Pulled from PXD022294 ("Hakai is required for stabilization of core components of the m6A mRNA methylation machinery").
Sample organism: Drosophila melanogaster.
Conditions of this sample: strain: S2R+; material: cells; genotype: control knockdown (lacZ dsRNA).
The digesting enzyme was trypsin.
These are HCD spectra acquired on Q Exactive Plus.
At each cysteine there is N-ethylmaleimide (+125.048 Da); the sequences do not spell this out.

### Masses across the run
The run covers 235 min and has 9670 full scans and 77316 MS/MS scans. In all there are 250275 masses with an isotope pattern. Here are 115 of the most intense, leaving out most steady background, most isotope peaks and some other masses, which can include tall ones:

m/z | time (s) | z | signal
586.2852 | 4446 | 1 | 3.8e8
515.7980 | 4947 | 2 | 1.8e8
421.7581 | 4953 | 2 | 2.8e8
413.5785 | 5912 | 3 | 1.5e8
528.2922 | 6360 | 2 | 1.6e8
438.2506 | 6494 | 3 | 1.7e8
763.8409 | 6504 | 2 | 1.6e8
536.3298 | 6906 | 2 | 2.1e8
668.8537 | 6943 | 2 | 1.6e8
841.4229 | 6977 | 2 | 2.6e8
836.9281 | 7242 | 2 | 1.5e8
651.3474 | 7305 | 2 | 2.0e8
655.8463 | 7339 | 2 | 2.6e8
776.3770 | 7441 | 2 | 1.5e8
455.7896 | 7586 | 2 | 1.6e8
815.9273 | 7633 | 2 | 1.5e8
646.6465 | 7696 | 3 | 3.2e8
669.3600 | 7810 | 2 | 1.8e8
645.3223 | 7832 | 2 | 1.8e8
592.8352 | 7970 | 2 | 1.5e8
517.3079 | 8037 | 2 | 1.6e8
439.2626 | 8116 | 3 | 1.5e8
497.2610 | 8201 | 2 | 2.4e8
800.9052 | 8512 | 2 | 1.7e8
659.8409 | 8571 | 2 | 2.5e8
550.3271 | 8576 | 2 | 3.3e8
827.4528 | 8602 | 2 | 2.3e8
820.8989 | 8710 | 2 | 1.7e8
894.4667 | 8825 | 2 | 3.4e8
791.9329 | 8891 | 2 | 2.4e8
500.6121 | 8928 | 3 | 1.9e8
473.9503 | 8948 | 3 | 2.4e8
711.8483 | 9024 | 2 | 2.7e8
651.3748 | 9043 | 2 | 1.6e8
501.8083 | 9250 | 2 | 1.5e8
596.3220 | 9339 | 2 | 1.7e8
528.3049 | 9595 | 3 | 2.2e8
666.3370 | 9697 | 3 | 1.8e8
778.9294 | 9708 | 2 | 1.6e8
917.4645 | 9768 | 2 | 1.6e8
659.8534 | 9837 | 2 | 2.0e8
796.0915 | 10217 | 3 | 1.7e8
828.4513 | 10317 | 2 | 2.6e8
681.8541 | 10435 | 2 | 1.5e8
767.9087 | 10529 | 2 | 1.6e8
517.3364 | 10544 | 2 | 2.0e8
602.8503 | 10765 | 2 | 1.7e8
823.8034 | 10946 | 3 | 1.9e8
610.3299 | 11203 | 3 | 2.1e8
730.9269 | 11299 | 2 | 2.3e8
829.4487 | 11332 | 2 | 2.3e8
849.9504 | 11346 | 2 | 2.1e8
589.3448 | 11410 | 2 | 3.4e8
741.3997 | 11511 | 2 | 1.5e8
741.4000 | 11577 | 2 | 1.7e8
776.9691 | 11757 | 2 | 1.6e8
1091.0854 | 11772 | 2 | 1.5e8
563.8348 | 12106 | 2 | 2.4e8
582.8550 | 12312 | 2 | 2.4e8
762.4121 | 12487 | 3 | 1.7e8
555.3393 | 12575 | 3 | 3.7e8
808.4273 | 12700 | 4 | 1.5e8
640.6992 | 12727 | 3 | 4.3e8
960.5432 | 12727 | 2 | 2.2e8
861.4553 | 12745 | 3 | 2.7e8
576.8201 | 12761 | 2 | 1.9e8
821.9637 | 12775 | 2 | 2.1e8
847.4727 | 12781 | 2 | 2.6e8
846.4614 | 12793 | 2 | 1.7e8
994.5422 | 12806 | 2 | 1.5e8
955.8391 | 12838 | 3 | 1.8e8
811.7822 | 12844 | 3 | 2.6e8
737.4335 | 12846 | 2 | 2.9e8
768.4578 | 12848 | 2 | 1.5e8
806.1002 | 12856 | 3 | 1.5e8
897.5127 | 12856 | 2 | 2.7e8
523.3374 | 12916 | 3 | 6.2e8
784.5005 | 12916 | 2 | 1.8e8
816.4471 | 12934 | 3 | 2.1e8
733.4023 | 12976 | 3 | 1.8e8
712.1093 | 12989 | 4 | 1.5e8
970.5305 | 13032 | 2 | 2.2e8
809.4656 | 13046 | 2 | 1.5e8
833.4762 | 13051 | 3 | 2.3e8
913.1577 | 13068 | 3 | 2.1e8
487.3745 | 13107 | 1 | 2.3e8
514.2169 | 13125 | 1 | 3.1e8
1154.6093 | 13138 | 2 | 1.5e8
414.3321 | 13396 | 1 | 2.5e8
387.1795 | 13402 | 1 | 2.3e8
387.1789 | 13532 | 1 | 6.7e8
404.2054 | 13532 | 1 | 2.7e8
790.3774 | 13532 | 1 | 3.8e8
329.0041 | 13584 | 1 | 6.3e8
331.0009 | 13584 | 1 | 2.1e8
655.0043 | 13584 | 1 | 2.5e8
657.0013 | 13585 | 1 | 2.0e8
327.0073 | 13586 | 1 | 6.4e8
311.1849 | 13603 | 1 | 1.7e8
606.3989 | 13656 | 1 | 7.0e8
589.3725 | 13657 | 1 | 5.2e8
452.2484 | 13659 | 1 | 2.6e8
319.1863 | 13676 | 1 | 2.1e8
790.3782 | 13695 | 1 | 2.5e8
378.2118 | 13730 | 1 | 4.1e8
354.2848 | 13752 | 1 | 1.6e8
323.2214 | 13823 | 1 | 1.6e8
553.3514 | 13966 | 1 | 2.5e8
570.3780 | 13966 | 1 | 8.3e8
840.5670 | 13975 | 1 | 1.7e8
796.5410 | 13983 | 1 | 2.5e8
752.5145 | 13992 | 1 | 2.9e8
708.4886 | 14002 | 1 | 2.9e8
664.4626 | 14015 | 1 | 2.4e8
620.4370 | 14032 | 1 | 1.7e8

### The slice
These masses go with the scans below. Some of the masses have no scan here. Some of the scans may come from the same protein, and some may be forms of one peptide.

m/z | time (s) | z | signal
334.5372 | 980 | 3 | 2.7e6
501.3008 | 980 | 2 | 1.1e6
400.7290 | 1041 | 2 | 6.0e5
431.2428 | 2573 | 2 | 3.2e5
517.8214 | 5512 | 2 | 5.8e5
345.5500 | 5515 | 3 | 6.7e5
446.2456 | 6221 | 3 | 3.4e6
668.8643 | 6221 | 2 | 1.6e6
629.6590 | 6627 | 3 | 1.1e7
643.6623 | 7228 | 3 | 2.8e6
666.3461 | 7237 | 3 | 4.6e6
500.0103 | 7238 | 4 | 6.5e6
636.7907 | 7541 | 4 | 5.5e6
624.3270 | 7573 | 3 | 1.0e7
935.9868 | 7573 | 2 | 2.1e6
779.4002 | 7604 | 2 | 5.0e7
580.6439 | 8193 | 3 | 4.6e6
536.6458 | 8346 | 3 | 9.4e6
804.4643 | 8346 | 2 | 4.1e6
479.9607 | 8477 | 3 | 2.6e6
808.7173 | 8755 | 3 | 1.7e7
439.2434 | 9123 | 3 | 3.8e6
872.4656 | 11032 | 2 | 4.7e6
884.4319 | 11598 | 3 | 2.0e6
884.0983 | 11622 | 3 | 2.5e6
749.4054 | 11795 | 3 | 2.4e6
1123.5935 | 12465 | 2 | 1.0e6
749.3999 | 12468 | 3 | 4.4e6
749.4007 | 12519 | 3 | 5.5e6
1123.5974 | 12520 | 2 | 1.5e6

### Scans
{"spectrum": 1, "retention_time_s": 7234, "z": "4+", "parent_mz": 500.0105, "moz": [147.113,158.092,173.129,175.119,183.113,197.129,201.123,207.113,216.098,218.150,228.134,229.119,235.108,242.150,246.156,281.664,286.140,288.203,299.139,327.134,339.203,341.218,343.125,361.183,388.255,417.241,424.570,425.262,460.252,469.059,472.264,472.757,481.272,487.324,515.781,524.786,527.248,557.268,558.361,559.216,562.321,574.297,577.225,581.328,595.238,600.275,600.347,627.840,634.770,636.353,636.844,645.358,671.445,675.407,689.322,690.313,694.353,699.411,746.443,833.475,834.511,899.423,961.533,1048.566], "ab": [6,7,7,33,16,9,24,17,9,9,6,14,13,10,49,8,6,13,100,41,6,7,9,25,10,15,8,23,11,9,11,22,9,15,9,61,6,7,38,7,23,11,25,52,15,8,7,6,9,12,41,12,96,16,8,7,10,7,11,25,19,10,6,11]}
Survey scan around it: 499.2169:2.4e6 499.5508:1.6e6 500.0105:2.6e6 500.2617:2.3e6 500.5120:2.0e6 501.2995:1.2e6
Candidates: {"YASDGTLQLSQSALHHLR": "very high"}
From: von Willebrand factor A domain-containing protein 8 (c12.2, M9PHH0)
Peak labels: y_1 at 175.119 | y_2 at 288.203 | y_3 at 425.262 | y_4 at 562.321 | y_4^2 at 281.664 | y_5 at 675.407 | y_6 at 746.443 | y_7 at 833.475 | y_7^2 at 417.241 | y_8 at 961.533 | y_8^2 at 481.272 | y_9 at 1048.566 | y_9^2 at 524.786 | y_10^2 at 581.328 | y_11^2 at 645.358 | b_2 at 235.108 | b_6 at 595.238 | y_1-NH3 at 158.092 | y_8-H2O^2 at 472.264 | y_8-NH3^2 at 472.757 | y_9-H2O^2 at 515.781 | y_11-H2O^2 at 636.353 | y_11-NH3^2 at 636.844 | b_6-H2O at 577.225 | b_7-H2O at 690.313 | a_2 at 207.113 | LS-CO internal at 173.129 | LS-H2O internal at 183.113 | LS internal at 201.123 | SQ internal at 216.098 | LQ internal at 242.150
Apparently also in the isolation window: YYLAVGIAK, 2+, precursor 499.29. Ions: y_1 at 147.113 | y_2 at 218.150 | b_2 at 327.134 | y_4 at 388.255 | y_5 at 487.324 | y_6 at 558.361 | y_7 at 671.445 | y_8 at 834.511

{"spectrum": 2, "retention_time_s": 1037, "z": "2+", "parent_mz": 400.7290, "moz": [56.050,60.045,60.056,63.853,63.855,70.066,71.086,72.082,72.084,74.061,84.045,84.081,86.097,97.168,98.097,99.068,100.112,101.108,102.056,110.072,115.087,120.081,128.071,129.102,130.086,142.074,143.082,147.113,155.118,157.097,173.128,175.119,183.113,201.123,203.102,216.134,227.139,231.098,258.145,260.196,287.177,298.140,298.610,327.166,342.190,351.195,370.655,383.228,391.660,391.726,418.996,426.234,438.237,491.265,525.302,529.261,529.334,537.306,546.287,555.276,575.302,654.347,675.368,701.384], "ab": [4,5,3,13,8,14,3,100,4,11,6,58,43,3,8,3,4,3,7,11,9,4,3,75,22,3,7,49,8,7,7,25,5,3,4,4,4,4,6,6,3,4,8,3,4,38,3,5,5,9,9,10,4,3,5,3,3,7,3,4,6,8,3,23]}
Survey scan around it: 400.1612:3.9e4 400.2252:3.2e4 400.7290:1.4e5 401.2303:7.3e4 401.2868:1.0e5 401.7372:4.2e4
Candidates: unidentified

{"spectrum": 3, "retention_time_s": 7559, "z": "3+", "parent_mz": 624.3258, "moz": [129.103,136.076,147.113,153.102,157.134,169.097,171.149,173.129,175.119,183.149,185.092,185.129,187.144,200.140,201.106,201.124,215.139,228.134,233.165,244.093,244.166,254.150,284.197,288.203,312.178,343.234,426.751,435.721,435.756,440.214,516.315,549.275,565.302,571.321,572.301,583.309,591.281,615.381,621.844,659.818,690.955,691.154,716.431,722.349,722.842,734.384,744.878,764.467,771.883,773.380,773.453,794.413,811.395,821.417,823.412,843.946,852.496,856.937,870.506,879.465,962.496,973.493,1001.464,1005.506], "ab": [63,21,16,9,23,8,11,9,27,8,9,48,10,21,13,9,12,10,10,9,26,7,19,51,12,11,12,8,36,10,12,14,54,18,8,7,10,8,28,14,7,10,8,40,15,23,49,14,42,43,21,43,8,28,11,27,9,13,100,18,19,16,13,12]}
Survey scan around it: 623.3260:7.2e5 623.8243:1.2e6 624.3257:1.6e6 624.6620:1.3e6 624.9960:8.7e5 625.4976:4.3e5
Candidates: {"SNKSEVGAPMPGTVIDIR": "very high"}
From: Pyruvate carboxylase (Pcb, Q0E9E2)
Peak labels: y_1 at 175.119 | y_2 at 288.203 | y_4 at 516.315 | y_5 at 615.381 | y_6 at 716.431 | y_7 at 773.453 | y_8 at 870.506 | y_8^2 at 435.756 | b_8 at 773.380 | b_9^2 at 435.721 | y_8-H2O at 852.496 | y_8-H2O^2 at 426.751 | VGA internal at 228.134 | PGTVID internal at 583.309

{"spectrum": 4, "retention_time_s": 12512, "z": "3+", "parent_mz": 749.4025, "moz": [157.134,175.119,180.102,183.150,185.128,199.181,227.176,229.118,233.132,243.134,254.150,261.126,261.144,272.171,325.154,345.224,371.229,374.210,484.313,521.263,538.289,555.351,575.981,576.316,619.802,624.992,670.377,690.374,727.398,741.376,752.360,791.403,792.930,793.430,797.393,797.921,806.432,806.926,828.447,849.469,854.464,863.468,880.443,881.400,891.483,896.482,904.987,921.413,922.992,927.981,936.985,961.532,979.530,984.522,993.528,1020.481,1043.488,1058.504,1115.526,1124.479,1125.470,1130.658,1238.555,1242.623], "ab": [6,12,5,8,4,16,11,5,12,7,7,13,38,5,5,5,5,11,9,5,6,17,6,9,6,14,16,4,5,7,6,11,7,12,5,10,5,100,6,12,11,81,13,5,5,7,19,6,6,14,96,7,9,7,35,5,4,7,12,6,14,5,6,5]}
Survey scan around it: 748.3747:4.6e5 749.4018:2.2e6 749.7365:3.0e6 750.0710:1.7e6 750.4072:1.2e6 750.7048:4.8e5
Candidates: {"KLEIAN(deam)GTKLEGEDLIM(ox)IIE": "very high"}
From: Pyruvate carboxylase (Pcb, Q0E9E2)
Peak labels: y_2 at 261.144 | y_4 at 521.263 | b_3 at 371.229 | b_4 at 484.313 | b_5 at 555.351 | b_6 at 670.377 | b_7 at 727.398 | b_8 at 828.447 | b_15^2 at 806.926 | b_16^2 at 863.468 | b_17^2 at 936.985 | b_18^2 at 993.528 | y_2-H2O at 243.134 | b_14-H2O^2 at 741.376 | b_15-H2O^2 at 797.921 | b_16-H2O^2 at 854.464 | b_17-H2O^2 at 927.981 | b_18-H2O^2 at 984.522 | IA-CO internal at 157.134 | IA internal at 185.128 | LI-CO internal at 199.181 | LI internal at 227.176 | DL internal at 229.118 | IM(ox)-CO internal at 233.132 | IM(ox) internal at 261.126 | LIM(ox) internal at 374.210

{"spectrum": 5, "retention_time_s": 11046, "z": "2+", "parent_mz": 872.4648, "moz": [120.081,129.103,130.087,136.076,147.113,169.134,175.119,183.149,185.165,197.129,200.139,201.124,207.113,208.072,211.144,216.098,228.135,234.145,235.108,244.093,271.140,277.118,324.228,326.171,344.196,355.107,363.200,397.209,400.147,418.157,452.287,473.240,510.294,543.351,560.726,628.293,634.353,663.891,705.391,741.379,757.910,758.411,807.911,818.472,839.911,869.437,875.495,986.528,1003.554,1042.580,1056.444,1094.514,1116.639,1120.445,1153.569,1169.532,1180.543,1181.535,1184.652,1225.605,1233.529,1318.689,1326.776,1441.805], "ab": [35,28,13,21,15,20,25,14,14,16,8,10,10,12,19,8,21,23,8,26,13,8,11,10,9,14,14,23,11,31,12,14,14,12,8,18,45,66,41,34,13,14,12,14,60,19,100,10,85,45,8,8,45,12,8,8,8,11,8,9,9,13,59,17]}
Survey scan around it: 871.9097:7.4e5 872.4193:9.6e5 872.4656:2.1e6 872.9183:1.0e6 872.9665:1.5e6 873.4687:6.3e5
Candidates: {"SSQDPLLQGLAGTLSTR": "very high"}
From: von Willebrand factor A domain-containing protein 8 (c12.2, M9PHH0)
Peak labels: y_1 at 175.119 | y_3 at 363.200 | y_6 at 634.353 | y_7 at 705.391 | y_8 at 818.472 | y_9 at 875.495 | y_10 at 1003.554 | y_11 at 1116.639 | y_13 at 1326.776 | y_13^2 at 663.891 | y_14 at 1441.805 | b_4 at 418.157 | b_6 at 628.293 | b_7 at 741.379 | b_8 at 869.437 | y_10-NH3 at 986.528 | b_4-H2O at 400.147 | PL-CO internal at 183.149 | LS internal at 201.124 | PL internal at 211.144 | SQ internal at 216.098 | QD internal at 244.093 | PLL internal at 324.228 | DPL internal at 326.171 | PLLQ internal at 452.287

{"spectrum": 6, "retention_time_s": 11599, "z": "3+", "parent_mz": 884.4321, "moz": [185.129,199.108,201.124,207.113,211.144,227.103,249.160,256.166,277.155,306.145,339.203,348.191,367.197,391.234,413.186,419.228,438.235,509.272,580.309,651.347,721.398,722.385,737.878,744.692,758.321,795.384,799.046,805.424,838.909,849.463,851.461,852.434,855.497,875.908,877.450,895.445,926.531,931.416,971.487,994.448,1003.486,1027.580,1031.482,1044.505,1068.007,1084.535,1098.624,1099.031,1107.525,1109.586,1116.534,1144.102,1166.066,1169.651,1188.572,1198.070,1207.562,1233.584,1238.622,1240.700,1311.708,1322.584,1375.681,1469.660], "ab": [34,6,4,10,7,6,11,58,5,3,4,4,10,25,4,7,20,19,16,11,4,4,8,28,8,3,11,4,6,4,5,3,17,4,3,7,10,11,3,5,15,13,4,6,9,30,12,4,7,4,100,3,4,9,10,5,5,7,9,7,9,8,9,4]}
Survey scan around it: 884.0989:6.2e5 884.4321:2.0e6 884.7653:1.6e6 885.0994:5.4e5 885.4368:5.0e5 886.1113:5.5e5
Candidates: {"LAAYPESELSDVHEM(ox)LQNTFLAR selected as M+1": "very high"}
From: von Willebrand factor A domain-containing protein 8 (c12.2, M9PHH0)
Peak labels: y_6 at 721.398 | y_7 at 849.463 | y_9 at 1109.586 | y_10 at 1238.622 | y_11 at 1375.681 | y_12^2 at 737.878 | y_13^2 at 795.384 | y_14^2 at 838.909 | y_15^2 at 895.445 | y_17^2 at 1003.486 | y_18^2 at 1068.007 | y_19^2 at 1116.534 | y_20^2 at 1198.070 | y_20^3 at 799.046 | y_21^2 at 1233.584 | b_2 at 185.129 | b_3 at 256.166 | b_4 at 419.228 | y_17-CH4SO^2 at 971.487 | y_19-CH4SO^2 at 1084.535 | y_19-H2O^2 at 1107.525 | y_20-CH4SO^2 at 1166.066 | a_4 at 391.234 | PE-CO internal at 199.108 | LS internal at 201.124 | PE internal at 227.103 | AAY internal at 306.145

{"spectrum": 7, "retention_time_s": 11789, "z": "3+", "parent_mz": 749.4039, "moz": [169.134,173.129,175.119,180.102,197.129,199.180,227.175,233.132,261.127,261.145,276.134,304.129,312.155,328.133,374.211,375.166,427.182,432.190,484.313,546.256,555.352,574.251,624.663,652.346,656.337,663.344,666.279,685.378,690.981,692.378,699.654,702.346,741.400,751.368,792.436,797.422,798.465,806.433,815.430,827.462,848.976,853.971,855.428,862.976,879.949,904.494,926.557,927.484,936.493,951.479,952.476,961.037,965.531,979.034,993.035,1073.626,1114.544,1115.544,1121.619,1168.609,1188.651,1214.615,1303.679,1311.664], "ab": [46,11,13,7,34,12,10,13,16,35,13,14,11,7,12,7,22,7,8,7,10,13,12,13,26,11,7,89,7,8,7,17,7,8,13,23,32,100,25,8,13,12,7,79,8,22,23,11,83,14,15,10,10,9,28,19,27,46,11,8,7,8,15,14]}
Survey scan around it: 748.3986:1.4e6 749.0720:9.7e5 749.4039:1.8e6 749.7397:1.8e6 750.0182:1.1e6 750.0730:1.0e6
Candidates: {"KLEIANGTKLEGEDLIM(ox)IIE selected as M+1": "high"}
From: Pyruvate carboxylase (Pcb, Q0E9E2)
Peak labels: y_2 at 261.145 | b_4 at 484.313 | b_5 at 555.352 | b_8 at 827.462 | b_13^2 at 692.378 | b_15^2 at 806.433 | b_16^2 at 862.976 | b_17^2 at 936.493 | b_18^2 at 993.035 | y_7-CH4SO at 798.465 | b_15-H2O^2 at 797.422 | b_16-H2O^2 at 853.971 | b_17-H2O^2 at 927.484 | LIM(ox) internal at 374.211

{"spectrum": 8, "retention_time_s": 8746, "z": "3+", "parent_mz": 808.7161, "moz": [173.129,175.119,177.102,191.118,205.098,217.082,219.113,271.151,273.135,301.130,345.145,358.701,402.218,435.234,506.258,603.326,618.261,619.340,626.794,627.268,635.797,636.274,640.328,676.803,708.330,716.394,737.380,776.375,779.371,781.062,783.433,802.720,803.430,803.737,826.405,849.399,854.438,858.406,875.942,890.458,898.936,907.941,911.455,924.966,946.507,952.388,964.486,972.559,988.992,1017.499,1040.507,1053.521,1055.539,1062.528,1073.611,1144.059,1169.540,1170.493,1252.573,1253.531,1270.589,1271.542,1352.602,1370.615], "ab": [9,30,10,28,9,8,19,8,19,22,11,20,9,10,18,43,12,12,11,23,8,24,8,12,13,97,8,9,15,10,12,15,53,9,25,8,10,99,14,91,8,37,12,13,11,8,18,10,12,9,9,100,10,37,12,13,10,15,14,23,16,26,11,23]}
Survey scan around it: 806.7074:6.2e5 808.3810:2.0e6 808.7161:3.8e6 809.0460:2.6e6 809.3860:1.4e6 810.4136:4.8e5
Candidates: unassigned

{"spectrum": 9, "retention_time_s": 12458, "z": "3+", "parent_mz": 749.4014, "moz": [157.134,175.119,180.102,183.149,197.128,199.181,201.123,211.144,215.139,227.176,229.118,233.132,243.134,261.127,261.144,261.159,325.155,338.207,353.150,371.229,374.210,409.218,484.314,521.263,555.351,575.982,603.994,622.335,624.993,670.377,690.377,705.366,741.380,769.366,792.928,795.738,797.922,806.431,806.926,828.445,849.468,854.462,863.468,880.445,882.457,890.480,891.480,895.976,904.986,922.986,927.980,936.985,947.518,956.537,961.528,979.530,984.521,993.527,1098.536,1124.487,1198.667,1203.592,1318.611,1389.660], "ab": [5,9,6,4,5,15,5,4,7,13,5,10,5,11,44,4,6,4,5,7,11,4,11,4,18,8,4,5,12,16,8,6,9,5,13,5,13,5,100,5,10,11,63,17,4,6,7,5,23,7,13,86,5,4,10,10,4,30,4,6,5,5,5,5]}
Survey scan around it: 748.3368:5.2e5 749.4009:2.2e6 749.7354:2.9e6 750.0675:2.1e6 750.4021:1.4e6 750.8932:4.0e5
The same precursor as scan 4. Shared peaks include scan 4's b_6, b_8, b_15^2, b_16^2, b_17^2, b_18^2, y_2 and y_4.
Candidates: {"KLEIAN(deam)GTKLEGEDLIM(ox)IIE": "very high"}
From: Pyruvate carboxylase (Pcb, Q0E9E2)
Peak labels: y_2 at 261.144 | y_4 at 521.263 | b_3 at 371.229 | b_4 at 484.314 | b_5 at 555.351 | b_6 at 670.377 | b_8 at 828.445 | b_9 at 956.537 | b_11 at 1198.667 | b_15^2 at 806.926 | b_16^2 at 863.468 | b_17^2 at 936.985 | b_18^2 at 993.527 | y_2-H2O at 243.134 | b_14-H2O^2 at 741.380 | b_15-H2O^2 at 797.922 | b_16-H2O^2 at 854.462 | b_17-H2O^2 at 927.980 | b_18-H2O^2 at 984.521 | LI-CO internal at 199.181 | DL-CO internal at 201.123 | LI internal at 227.176 | DL internal at 229.118 | IM(ox)-CO internal at 233.132 | IM(ox) internal at 261.127 | LIM(ox) internal at 374.210

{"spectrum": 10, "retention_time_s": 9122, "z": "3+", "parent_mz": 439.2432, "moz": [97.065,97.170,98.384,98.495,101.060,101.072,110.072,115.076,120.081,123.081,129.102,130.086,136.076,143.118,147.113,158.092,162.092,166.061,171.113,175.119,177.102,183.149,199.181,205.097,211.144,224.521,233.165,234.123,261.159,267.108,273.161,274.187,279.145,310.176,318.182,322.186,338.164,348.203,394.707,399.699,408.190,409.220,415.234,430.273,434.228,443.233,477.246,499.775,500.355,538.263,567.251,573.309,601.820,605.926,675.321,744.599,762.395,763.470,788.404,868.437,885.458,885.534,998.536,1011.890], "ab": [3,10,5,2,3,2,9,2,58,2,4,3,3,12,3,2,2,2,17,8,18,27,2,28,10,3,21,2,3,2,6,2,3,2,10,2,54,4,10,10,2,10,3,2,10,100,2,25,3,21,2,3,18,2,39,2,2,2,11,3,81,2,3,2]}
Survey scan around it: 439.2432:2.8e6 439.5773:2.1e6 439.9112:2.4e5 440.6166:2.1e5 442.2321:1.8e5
Candidates: {"LGFLPIHESFR": "very high"}
From: von Willebrand factor A domain-containing protein 8 (c12.2, M9PHH0)
Peak labels: y_1 at 175.119 | y_2 at 322.186 | y_3 at 409.220 | y_4 at 538.263 | y_5 at 675.321 | y_5^2 at 338.164 | y_6 at 788.404 | y_6^2 at 394.707 | y_7 at 885.458 | y_7^2 at 443.233 | y_8 at 998.536 | y_8^2 at 499.775 | y_9^2 at 573.309 | y_10^2 at 601.820 | b_2 at 171.113 | b_3 at 318.182 | y_1-NH3 at 158.092 | y_7-NH3 at 868.437 | y_7-H2O^2 at 434.228 | a_2 at 143.118 | GF-CO internal at 177.102 | LP-CO internal at 183.149 | GF internal at 205.097 | LP internal at 211.144 | FL-CO internal at 233.165 | FL internal at 261.159 | HE internal at 267.108 | PIH internal at 348.203 | GFLP internal at 415.234 | PIHE internal at 477.246 | imm(H) at 110.072 | imm(F) at 120.081

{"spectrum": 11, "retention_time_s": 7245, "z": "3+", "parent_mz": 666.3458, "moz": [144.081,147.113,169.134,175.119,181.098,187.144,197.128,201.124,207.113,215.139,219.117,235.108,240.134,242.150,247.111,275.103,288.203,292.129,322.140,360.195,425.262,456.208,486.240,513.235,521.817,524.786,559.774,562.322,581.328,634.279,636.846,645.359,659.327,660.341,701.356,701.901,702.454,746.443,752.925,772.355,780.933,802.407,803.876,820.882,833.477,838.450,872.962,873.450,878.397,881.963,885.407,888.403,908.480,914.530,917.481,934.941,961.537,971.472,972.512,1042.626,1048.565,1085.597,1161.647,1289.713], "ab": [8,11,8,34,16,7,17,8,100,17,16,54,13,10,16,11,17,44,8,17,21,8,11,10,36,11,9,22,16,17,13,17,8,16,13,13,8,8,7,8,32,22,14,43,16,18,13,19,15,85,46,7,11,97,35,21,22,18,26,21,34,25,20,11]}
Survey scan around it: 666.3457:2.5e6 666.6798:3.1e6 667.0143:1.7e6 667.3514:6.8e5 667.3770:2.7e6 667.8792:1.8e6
The same neutral mass as scan 1, in a different charge state and at about the same time. The peaks in common include that scan's y_4, y_6, y_7, y_8, y_9, y_9^2, y_10^2 and y_11^2.
Candidates: {"YASDGTLQLSQSALHHLR": "very high"}
From: von Willebrand factor A domain-containing protein 8 (c12.2, M9PHH0)
Peak labels: y_1 at 175.119 | y_2 at 288.203 | y_3 at 425.262 | y_4 at 562.322 | y_6 at 746.443 | y_7 at 833.477 | y_8 at 961.537 | y_9 at 1048.565 | y_9^2 at 524.786 | y_10 at 1161.647 | y_10^2 at 581.328 | y_11 at 1289.713 | y_11^2 at 645.359 | y_12^2 at 701.901 | y_14^2 at 780.933 | y_15^2 at 838.450 | y_16^2 at 881.963 | y_17^2 at 917.481 | b_2 at 235.108 | b_3 at 322.140 | y_11-NH3^2 at 636.846 | y_16-H2O^2 at 872.962 | y_16-NH3^2 at 873.450 | y_17-H2O^2 at 908.480 | a_2 at 207.113 | precursor-H2O^3 at 660.341 | TL-CO internal at 187.144 | TL-H2O internal at 197.128 | LS internal at 201.124 | TL internal at 215.139 | LQ internal at 242.150

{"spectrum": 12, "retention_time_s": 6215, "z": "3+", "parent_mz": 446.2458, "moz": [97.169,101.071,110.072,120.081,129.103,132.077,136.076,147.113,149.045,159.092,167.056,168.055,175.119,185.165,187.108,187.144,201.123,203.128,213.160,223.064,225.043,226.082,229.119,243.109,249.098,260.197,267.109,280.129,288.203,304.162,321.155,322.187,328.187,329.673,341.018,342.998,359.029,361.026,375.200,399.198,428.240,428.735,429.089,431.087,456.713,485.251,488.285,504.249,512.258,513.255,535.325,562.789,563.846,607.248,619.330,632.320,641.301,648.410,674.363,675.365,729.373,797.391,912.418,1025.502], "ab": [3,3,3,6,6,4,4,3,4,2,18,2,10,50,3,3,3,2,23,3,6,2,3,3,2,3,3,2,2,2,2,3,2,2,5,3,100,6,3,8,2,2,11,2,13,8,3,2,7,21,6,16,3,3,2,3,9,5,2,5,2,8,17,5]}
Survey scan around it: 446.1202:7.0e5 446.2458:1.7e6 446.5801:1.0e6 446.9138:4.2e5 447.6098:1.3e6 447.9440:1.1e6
Candidates: {"VLVLDGVEHAER": "very high"}
From: von Willebrand factor A domain-containing protein 8 (c12.2, M9PHH0)
Peak labels: y_1 at 175.119 | y_2 at 304.162 | y_3 at 375.200 | y_4 at 512.258 | y_5 at 641.301 | y_5^2 at 321.155 | y_7 at 797.391 | y_7^2 at 399.198 | y_8 at 912.418 | y_8^2 at 456.713 | y_9 at 1025.502 | y_9^2 at 513.255 | y_10^2 at 562.789 | y_11^2 at 619.330 | b_2 at 213.160 | y_9-H2O^2 at 504.249 | a_2 at 185.165 | LD-CO internal at 201.123 | LD internal at 229.119 | EH-H2O internal at 249.098 | EH internal at 267.109 | VLD internal at 328.187 | imm(H) at 110.072

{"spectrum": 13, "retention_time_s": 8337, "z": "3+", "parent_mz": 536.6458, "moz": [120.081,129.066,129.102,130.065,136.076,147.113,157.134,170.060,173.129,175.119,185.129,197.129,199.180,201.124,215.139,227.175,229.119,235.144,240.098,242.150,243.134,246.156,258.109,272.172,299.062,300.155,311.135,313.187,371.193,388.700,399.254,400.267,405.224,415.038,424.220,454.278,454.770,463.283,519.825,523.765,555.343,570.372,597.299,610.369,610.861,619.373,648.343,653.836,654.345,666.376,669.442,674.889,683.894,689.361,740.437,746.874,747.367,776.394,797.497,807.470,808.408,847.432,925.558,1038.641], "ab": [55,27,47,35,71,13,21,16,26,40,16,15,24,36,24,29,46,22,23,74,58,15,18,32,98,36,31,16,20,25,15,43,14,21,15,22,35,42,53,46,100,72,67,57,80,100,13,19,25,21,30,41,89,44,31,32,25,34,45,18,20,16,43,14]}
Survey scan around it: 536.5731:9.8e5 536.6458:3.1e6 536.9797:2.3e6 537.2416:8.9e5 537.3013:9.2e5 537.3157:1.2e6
Candidates: {"GALEQAIQQVGIKPR": "very high"}
From: von Willebrand factor A domain-containing protein 8 (c12.2, M9PHH0)
Peak labels: y_1 at 175.119 | y_2 at 272.172 | y_3 at 400.267 | y_5 at 570.372 | y_6 at 669.442 | y_7 at 797.497 | y_7^2 at 399.254 | y_8 at 925.558 | y_8^2 at 463.283 | y_9 at 1038.641 | y_9^2 at 519.825 | y_10^2 at 555.343 | y_11^2 at 619.373 | y_12^2 at 683.894 | y_13^2 at 740.437 | b_2 at 129.066 | b_3 at 242.150 | b_4 at 371.193 | y_8-NH3^2 at 454.770 | y_11-NH3^2 at 610.861 | y_12-H2O^2 at 674.889 | AL-CO internal at 157.134 | AL internal at 185.129 | LE-CO internal at 215.139 | EQ-H2O internal at 240.098 | LE internal at 243.134 | EQ internal at 258.109 | QAI internal at 313.187

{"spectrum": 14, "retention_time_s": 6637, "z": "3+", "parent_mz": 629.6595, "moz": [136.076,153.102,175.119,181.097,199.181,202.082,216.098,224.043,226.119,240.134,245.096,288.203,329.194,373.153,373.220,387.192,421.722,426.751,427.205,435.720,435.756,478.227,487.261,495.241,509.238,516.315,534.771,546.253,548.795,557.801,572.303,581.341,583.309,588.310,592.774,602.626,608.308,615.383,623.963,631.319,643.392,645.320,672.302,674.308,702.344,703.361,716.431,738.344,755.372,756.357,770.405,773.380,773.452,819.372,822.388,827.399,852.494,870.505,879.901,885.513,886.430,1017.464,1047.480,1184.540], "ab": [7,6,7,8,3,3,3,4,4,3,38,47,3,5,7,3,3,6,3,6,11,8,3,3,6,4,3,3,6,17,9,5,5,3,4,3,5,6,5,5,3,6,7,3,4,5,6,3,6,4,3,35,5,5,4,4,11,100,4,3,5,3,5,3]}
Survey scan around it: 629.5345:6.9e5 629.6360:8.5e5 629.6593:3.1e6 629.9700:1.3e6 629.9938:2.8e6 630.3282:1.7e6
Relative to scan 3, the neutral mass is about 16.00 Da heavier. The peaks in common include scan 3's y_1, y_2, y_4, y_5, y_6, y_7, y_8 and y_8^2.
Candidates: {"SNKSEVGAPM(ox)PGTVIDIR": "very high"}
From: Pyruvate carboxylase (Pcb, Q0E9E2)
Peak labels: y_1 at 175.119 | y_2 at 288.203 | y_4 at 516.315 | y_5 at 615.383 | y_6 at 716.431 | y_7 at 773.452 | y_8 at 870.505 | y_8^2 at 435.756 | y_10^2 at 557.801 | b_2 at 202.082 | b_5 at 546.253 | b_6 at 645.320 | b_7 at 702.344 | b_8 at 773.380 | b_8^2 at 387.192 | b_9^2 at 435.720 | b_10 at 1017.464 | b_10^2 at 509.238 | y_8-H2O at 852.494 | y_8-H2O^2 at 426.751 | y_10-H2O^2 at 548.795 | b_8-H2O at 755.372 | b_8-NH3 at 756.357 | b_9-NH3^2 at 427.205 | GAP internal at 226.119 | PM(ox) internal at 245.096 | GAPM(ox) internal at 373.153 | PGTVID internal at 583.309

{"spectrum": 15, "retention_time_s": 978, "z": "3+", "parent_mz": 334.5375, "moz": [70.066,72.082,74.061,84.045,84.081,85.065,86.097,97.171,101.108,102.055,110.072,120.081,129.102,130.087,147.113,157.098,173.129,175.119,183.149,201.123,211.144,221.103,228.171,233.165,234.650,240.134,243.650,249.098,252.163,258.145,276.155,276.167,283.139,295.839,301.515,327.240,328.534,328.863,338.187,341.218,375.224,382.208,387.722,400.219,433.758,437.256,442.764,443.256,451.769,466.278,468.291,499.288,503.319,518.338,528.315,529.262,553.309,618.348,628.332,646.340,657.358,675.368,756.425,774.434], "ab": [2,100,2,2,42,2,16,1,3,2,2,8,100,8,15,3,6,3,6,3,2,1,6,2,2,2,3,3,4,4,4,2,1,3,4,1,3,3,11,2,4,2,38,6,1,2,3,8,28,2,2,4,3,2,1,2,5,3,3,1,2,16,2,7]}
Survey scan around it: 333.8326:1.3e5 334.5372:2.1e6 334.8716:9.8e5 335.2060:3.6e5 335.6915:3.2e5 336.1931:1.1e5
Candidates: {"VKVGDKVEK": "very high"}
From: Pyruvate carboxylase (Pcb, Q0E9E2)
Peak labels: y_1 at 147.113 | y_1^2 at 74.061 | y_2 at 276.155 | y_3 at 375.224 | y_4 at 503.319 | y_4^2 at 252.163 | y_5 at 618.348 | y_6 at 675.368 | y_6^2 at 338.187 | y_7 at 774.434 | y_7^2 at 387.722 | y_8^2 at 451.769 | y_8^3 at 301.515 | b_2 at 228.171 | b_3 at 327.240 | b_5 at 499.288 | y_1-H2O at 129.102 | y_1-NH3 at 130.087 | y_2-H2O at 258.145 | y_4-NH3^2 at 243.650 | y_6-H2O at 657.358 | y_7-H2O at 756.425 | y_8-H2O^2 at 442.764 | y_8-NH3^2 at 443.256 | b_2-NH3 at 211.144 | precursor-H2O^3 at 328.534 | precursor-NH3^3 at 328.863 | VG internal at 157.098 | KVGD internal at 400.219 | imm(V) at 72.082 | imm(E-H2O) at 84.045 | imm(K-NH3) at 84.081 | imm(K) at 101.108 | imm(E) at 102.055

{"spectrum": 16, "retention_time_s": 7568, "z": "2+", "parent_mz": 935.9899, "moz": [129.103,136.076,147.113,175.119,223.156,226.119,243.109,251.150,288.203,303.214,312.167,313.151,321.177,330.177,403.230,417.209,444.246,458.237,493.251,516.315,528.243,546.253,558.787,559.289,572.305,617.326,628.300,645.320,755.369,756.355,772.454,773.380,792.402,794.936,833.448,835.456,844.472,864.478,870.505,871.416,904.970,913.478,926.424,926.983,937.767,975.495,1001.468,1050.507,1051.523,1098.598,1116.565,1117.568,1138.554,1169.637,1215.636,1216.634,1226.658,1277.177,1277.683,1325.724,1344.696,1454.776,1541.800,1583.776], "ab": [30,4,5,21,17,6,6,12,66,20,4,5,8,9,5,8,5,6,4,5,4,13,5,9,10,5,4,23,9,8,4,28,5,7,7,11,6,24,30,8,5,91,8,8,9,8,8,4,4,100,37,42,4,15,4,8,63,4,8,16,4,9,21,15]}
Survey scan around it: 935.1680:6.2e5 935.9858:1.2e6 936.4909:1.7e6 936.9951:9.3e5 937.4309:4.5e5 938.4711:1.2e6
The same neutral mass as scan 3, at another charge and at about the same time. The peaks in common include scan 3's b_8, y_1, y_2, y_4 and y_8.
Candidates: {"SNKSEVGAPMPGTVIDIR": "very high"}
From: Pyruvate carboxylase (Pcb, Q0E9E2)
Peak labels: y_1 at 175.119 | y_2 at 288.203 | y_3 at 403.230 | y_4 at 516.315 | y_8 at 870.505 | y_10 at 1098.598 | y_11 at 1169.637 | y_12 at 1226.658 | y_13 at 1325.724 | y_14 at 1454.776 | y_15 at 1541.800 | y_16^2 at 835.456 | b_3 at 330.177 | b_4 at 417.209 | b_5 at 546.253 | b_6 at 645.320 | b_8 at 773.380 | b_10 at 1001.468 | b_16 at 1583.776 | b_3-H2O at 312.167 | b_3-NH3 at 313.151 | b_5-H2O at 528.243 | b_6-NH3 at 628.300 | b_8-H2O at 755.369 | b_8-NH3 at 756.355 | a_6 at 617.326 | precursor-H2O^2 at 926.983 | GAP internal at 226.119 | KSEV internal at 444.246
Apparently also in the isolation window: HINQLADKLINQAQVPADTQSVDKR, 3+, precursor 934.83. Ions: b_2 at 251.150 | y_2 at 303.214 | b_4 at 493.251 | b_7 at 792.402 | y_7 at 833.448 | y_10 at 1116.565 | y_11 at 1215.636

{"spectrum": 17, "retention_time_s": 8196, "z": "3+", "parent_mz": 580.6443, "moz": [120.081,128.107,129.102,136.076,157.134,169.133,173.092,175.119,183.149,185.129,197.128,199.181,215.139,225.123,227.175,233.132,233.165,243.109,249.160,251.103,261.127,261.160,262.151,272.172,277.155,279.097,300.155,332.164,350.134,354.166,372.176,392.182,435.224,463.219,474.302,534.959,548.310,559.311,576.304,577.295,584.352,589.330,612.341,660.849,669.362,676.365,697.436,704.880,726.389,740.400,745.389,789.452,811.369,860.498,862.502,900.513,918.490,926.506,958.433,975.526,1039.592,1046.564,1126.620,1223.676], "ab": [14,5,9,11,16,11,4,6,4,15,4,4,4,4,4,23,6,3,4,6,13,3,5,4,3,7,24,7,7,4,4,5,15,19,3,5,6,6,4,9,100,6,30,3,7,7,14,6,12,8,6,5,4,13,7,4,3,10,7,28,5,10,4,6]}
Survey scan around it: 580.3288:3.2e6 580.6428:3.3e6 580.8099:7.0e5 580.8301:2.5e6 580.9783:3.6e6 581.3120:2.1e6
Candidates: {"M(ox)LAANPSLSLHDVISR": "very high"}
From: von Willebrand factor A domain-containing protein 8 (c12.2, M9PHH0)
Peak labels: y_1 at 175.119 | y_2 at 262.151 | y_4 at 474.302 | y_5 at 589.330 | y_6 at 726.389 | y_8 at 926.506 | y_9 at 1039.592 | y_10 at 1126.620 | y_11 at 1223.676 | y_11^2 at 612.341 | y_12^2 at 669.362 | y_13^2 at 704.880 | y_14^2 at 740.400 | b_2 at 261.127 | b_3 at 332.164 | b_11^2 at 576.304 | y_12-NH3^2 at 660.849 | b_2-CH4SO at 197.128 | a_2 at 233.132 | precursor-CH4SO^3 at 559.311
Apparently also in the isolation window: LADYIPQLAR, 2+, precursor 580.33. Ions: b_2 at 185.129 | b_3 at 300.155 | b_4 at 463.219 | y_5 at 584.352 | y_6 at 697.436 | y_7 at 860.498 | y_8 at 975.526 | y_9 at 1046.564

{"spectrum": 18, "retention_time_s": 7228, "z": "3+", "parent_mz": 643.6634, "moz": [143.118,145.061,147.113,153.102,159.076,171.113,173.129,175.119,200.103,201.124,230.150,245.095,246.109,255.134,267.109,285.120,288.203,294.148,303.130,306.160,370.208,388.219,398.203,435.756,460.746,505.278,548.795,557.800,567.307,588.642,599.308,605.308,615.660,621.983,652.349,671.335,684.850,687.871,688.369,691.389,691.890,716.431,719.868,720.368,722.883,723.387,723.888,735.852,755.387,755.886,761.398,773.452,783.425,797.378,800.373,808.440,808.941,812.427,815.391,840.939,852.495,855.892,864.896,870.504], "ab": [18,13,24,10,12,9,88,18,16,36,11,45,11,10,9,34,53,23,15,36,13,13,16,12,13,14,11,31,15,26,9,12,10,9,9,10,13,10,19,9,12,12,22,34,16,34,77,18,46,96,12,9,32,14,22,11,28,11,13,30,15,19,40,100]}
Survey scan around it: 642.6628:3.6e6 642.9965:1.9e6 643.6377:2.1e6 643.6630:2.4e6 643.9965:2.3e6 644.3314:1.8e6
Candidates: {"(ac)-SNKSEVGAPM(ox)PGTVIDIR": "very low"}
From: Pyruvate carboxylase (Pcb, Q0E9E2), if the peptide is right
Peak labels: y_1 at 175.119 | y_2 at 288.203 | y_6 at 716.431 | y_7 at 773.452 | y_8 at 870.504 | y_8^2 at 435.756 | y_10^2 at 557.800 | b_8 at 815.391 | y_8-H2O at 852.495 | y_10-H2O^2 at 548.795 | b_8-H2O at 797.378

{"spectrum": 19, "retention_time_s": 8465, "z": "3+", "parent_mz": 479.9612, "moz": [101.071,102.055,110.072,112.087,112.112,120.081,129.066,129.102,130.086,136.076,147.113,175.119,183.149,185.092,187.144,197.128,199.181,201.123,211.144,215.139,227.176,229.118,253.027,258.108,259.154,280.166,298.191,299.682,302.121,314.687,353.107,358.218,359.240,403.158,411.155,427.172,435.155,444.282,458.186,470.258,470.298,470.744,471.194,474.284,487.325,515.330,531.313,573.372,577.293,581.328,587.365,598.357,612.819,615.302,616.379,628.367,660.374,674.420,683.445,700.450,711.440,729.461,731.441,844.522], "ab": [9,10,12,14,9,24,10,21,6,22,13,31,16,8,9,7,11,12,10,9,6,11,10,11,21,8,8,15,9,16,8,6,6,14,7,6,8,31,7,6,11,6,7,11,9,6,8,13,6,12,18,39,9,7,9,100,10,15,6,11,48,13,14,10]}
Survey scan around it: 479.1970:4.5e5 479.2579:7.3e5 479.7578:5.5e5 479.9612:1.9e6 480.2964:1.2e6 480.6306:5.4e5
Candidates: {"KLDIQLVPSPSIK": "very high"}
From: von Willebrand factor A domain-containing protein 8 (c12.2, M9PHH0)
Peak labels: y_1 at 147.113 | y_4 at 444.282 | y_5 at 531.313 | y_6 at 628.367 | y_6^2 at 314.687 | b_4 at 470.298 | b_5 at 598.357 | b_5^2 at 299.682 | b_6 at 711.440 | y_1-H2O at 129.102 | y_1-NH3 at 130.086 | b_5-NH3 at 581.328 | a_6 at 683.445 | precursor-NH3^3 at 474.284 | LDIQ internal at 470.258 | imm(Q) at 101.071

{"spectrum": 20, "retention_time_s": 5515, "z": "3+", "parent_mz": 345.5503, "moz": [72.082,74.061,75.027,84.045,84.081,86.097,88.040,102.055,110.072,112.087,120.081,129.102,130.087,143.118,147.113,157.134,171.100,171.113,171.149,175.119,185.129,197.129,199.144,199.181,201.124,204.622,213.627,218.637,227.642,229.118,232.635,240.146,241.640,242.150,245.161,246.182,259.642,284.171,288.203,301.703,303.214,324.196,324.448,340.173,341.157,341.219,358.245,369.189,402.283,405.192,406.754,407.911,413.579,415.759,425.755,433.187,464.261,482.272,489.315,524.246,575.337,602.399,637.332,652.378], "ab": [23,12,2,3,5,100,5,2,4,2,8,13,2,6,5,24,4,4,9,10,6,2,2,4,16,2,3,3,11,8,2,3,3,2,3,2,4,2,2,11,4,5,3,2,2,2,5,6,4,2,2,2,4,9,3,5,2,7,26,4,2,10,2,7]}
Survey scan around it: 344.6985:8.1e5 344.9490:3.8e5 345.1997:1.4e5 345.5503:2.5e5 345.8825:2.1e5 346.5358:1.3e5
Candidates: {"VVALGLPTHK": "very high"}
From: von Willebrand factor A domain-containing protein 8 (c12.2, M9PHH0)
Peak labels: y_1 at 147.113 | y_1^2 at 74.061 | y_2 at 284.171 | y_4 at 482.272 | y_4^2 at 241.640 | y_6 at 652.378 | b_2 at 199.144 | y_1-H2O at 129.102 | y_1-NH3 at 130.087 | y_4-H2O at 464.261 | y_4-H2O^2 at 232.635 | a_2 at 171.149 | ALG internal at 242.150 | VALG internal at 341.219 | imm(V) at 72.082 | imm(K-NH3) at 84.081 | imm(L/I) at 86.097 | imm(H) at 110.072

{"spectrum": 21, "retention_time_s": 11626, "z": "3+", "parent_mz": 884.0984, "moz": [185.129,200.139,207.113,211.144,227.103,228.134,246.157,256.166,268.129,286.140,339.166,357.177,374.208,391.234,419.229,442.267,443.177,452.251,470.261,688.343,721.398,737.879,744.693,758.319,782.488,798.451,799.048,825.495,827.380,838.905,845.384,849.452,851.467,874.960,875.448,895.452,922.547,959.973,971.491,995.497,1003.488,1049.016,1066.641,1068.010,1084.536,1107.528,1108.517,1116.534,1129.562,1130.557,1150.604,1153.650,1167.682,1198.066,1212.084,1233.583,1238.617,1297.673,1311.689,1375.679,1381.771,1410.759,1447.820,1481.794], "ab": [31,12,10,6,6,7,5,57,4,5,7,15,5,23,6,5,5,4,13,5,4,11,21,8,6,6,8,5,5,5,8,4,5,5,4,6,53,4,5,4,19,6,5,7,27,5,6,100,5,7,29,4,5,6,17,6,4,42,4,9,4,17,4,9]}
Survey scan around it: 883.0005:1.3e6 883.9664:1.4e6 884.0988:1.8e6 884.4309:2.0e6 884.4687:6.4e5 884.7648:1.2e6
Candidates: {"LAAYPESELSDVHEM(ox)LQNTFLAR": "very high"}
From: von Willebrand factor A domain-containing protein 8 (c12.2, M9PHH0)
Peak labels: y_2 at 246.157 | y_6 at 721.398 | y_7 at 849.452 | y_10 at 1238.617 | y_11 at 1375.679 | y_11^2 at 688.343 | y_12^2 at 737.879 | y_14^2 at 838.905 | y_15^2 at 895.452 | y_16^2 at 959.973 | y_17^2 at 1003.488 | y_18^2 at 1068.010 | y_19^2 at 1116.534 | y_20^2 at 1198.066 | y_20^3 at 799.048 | y_21^2 at 1233.583 | b_2 at 185.129 | b_3 at 256.166 | b_4 at 419.229 | y_11-CH4SO at 1311.689 | y_12-CH4SO at 1410.759 | y_17-CH4SO^2 at 971.491 | y_19-CH4SO^2 at 1084.536 | y_19-H2O^2 at 1107.528 | a_4 at 391.234 | PESE internal at 443.177

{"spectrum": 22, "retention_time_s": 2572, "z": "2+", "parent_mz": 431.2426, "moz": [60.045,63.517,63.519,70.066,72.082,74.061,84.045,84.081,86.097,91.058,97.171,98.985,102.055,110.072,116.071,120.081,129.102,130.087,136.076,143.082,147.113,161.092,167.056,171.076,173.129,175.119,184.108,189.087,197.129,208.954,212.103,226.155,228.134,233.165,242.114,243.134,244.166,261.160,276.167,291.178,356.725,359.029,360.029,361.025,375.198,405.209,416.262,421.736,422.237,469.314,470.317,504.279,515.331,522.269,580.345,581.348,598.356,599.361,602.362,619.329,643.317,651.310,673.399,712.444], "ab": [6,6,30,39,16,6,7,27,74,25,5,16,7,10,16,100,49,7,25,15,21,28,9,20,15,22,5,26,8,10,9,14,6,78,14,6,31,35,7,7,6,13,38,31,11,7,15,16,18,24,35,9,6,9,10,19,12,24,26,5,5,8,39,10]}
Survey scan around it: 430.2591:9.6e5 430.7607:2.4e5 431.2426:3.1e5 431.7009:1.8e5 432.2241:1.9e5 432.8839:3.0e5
Candidates: {"STASVLQR": "very high"}
From: von Willebrand factor A domain-containing protein 8 (c12.2, M9PHH0)
Peak labels: y_1 at 175.119 | y_3 at 416.262 | y_4 at 515.331 | y_5 at 602.362 | y_6 at 673.399 | b_2 at 189.087 | b_2-H2O at 171.076 | b_3-H2O at 242.114 | a_1 at 60.045 | a_2 at 161.092 | precursor-H2O^2 at 422.237 | imm(V) at 72.082 | imm(T) at 74.061 | imm(Q-NH3) at 84.045 | imm(L/I) at 86.097

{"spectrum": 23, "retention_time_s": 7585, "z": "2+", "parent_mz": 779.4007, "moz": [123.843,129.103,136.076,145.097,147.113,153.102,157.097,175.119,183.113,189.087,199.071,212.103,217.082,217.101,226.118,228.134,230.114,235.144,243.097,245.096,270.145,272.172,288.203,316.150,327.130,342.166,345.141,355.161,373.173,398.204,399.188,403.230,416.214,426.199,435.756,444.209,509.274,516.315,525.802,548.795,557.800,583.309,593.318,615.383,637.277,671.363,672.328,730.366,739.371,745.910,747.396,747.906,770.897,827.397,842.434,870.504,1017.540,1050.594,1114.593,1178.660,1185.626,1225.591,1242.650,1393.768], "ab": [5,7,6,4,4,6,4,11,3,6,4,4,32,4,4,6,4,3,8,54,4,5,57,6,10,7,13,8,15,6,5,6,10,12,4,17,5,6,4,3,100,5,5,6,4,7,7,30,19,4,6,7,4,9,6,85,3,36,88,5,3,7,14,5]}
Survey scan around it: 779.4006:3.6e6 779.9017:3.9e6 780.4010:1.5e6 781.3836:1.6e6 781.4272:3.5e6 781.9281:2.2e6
Compared with scan 14, the neutral mass is about 329.17 Da lighter. Shared peaks include that scan's y_1, y_2, y_4, y_5, y_8, y_8^2 and y_10^2. Moved by the same mass: that scan's b_5 to 217.082 (b_2 here), b_6 to 316.150 (b_3 here), b_7 to 373.173 (b_4 here), b_8 to 444.209 (b_5 here).
Candidates: {"SEVGAPM(ox)PGTVIDIR": "very high"}
From: Pyruvate carboxylase (Pcb, Q0E9E2)
Peak labels: y_1 at 175.119 | y_2 at 288.203 | y_3 at 403.230 | y_4 at 516.315 | y_5 at 615.383 | y_8 at 870.504 | y_8^2 at 435.756 | y_9 at 1017.540 | y_9^2 at 509.274 | y_10 at 1114.593 | y_10^2 at 557.800 | y_11 at 1185.626 | y_11^2 at 593.318 | y_12 at 1242.650 | y_13^2 at 671.363 | b_2 at 217.082 | b_3 at 316.150 | b_4 at 373.173 | b_5 at 444.209 | y_10-CH4SO at 1050.594 | y_10-CH4SO^2 at 525.802 | y_10-H2O^2 at 548.795 | y_12-CH4SO at 1178.660 | b_2-H2O at 199.071 | b_4-H2O at 355.161 | b_5-H2O at 426.199 | a_2 at 189.087 | a_5 at 416.214 | precursor-CH4SO^2 at 747.396 | VG-CO internal at 129.103 | VG internal at 157.097 | PM(ox)-CO internal at 217.101 | GAP internal at 226.118 | VGA internal at 228.134 | PM(ox) internal at 245.096 | PGTVID internal at 583.309

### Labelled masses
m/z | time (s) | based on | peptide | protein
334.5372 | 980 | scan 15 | VKVGDKVEK | Pcb
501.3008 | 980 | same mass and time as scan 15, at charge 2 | VKVGDKVEK | Pcb
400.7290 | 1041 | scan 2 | unknown | -
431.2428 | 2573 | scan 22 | STASVLQR | c12.2
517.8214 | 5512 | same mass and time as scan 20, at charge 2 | VVALGLPTHK | c12.2
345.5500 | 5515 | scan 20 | VVALGLPTHK | c12.2
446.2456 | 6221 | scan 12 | VLVLDGVEHAER | c12.2
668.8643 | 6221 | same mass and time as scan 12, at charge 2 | VLVLDGVEHAER | c12.2
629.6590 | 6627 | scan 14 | SNKSEVGAPM(ox)PGTVIDIR | Pcb
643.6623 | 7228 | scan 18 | (ac)-SNKSEVGAPM(ox)PGTVIDIR (only a guess) | Pcb, if the peptide is right
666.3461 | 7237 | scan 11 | YASDGTLQLSQSALHHLR | c12.2
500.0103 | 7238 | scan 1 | YASDGTLQLSQSALHHLR | c12.2
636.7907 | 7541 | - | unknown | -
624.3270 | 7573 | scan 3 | SNKSEVGAPMPGTVIDIR | Pcb
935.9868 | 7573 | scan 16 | SNKSEVGAPMPGTVIDIR | Pcb
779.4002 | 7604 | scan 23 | SEVGAPM(ox)PGTVIDIR | Pcb
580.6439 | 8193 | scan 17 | M(ox)LAANPSLSLHDVISR | c12.2
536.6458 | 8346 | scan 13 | GALEQAIQQVGIKPR | c12.2
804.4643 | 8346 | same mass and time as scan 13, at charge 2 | GALEQAIQQVGIKPR | c12.2
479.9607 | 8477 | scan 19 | KLDIQLVPSPSIK | c12.2
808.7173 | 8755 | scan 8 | unknown | -
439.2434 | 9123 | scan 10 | LGFLPIHESFR | c12.2
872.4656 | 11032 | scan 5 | SSQDPLLQGLAGTLSTR | c12.2
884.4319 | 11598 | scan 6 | LAAYPESELSDVHEM(ox)LQNTFLAR selected as M+1 | c12.2
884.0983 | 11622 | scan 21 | LAAYPESELSDVHEM(ox)LQNTFLAR | c12.2
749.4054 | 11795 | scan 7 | KLEIANGTKLEGEDLIM(ox)IIE selected as M+1 | Pcb
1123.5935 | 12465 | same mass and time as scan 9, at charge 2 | KLEIAN(deam)GTKLEGEDLIM(ox)IIE | Pcb
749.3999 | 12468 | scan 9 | KLEIAN(deam)GTKLEGEDLIM(ox)IIE | Pcb
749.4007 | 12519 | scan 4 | KLEIAN(deam)GTKLEGEDLIM(ox)IIE | Pcb
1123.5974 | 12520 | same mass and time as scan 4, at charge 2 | KLEIAN(deam)GTKLEGEDLIM(ox)IIE | Pcb

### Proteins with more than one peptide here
- Scans 1, 5, 6, 10, 11, 12, 13, 17, 19, 20, 21 and 22: 10 peptides of von Willebrand factor A domain-containing protein 8 (c12.2, M9PHH0). These scans cover residues 84-101, 179-190, 245-254, 330-345, 367-379, 515-522, 559-569, 636-652, 661-683 and 691-705 of its 1403 residues.
- Scans 3, 4, 7, 9, 14, 15, 16 and 23: 4 peptides of Pyruvate carboxylase (Pcb, Q0E9E2). These scans cover residues 1126-1152 and 1178-1197 of its 1197 residues. Scan 18 may belong here too.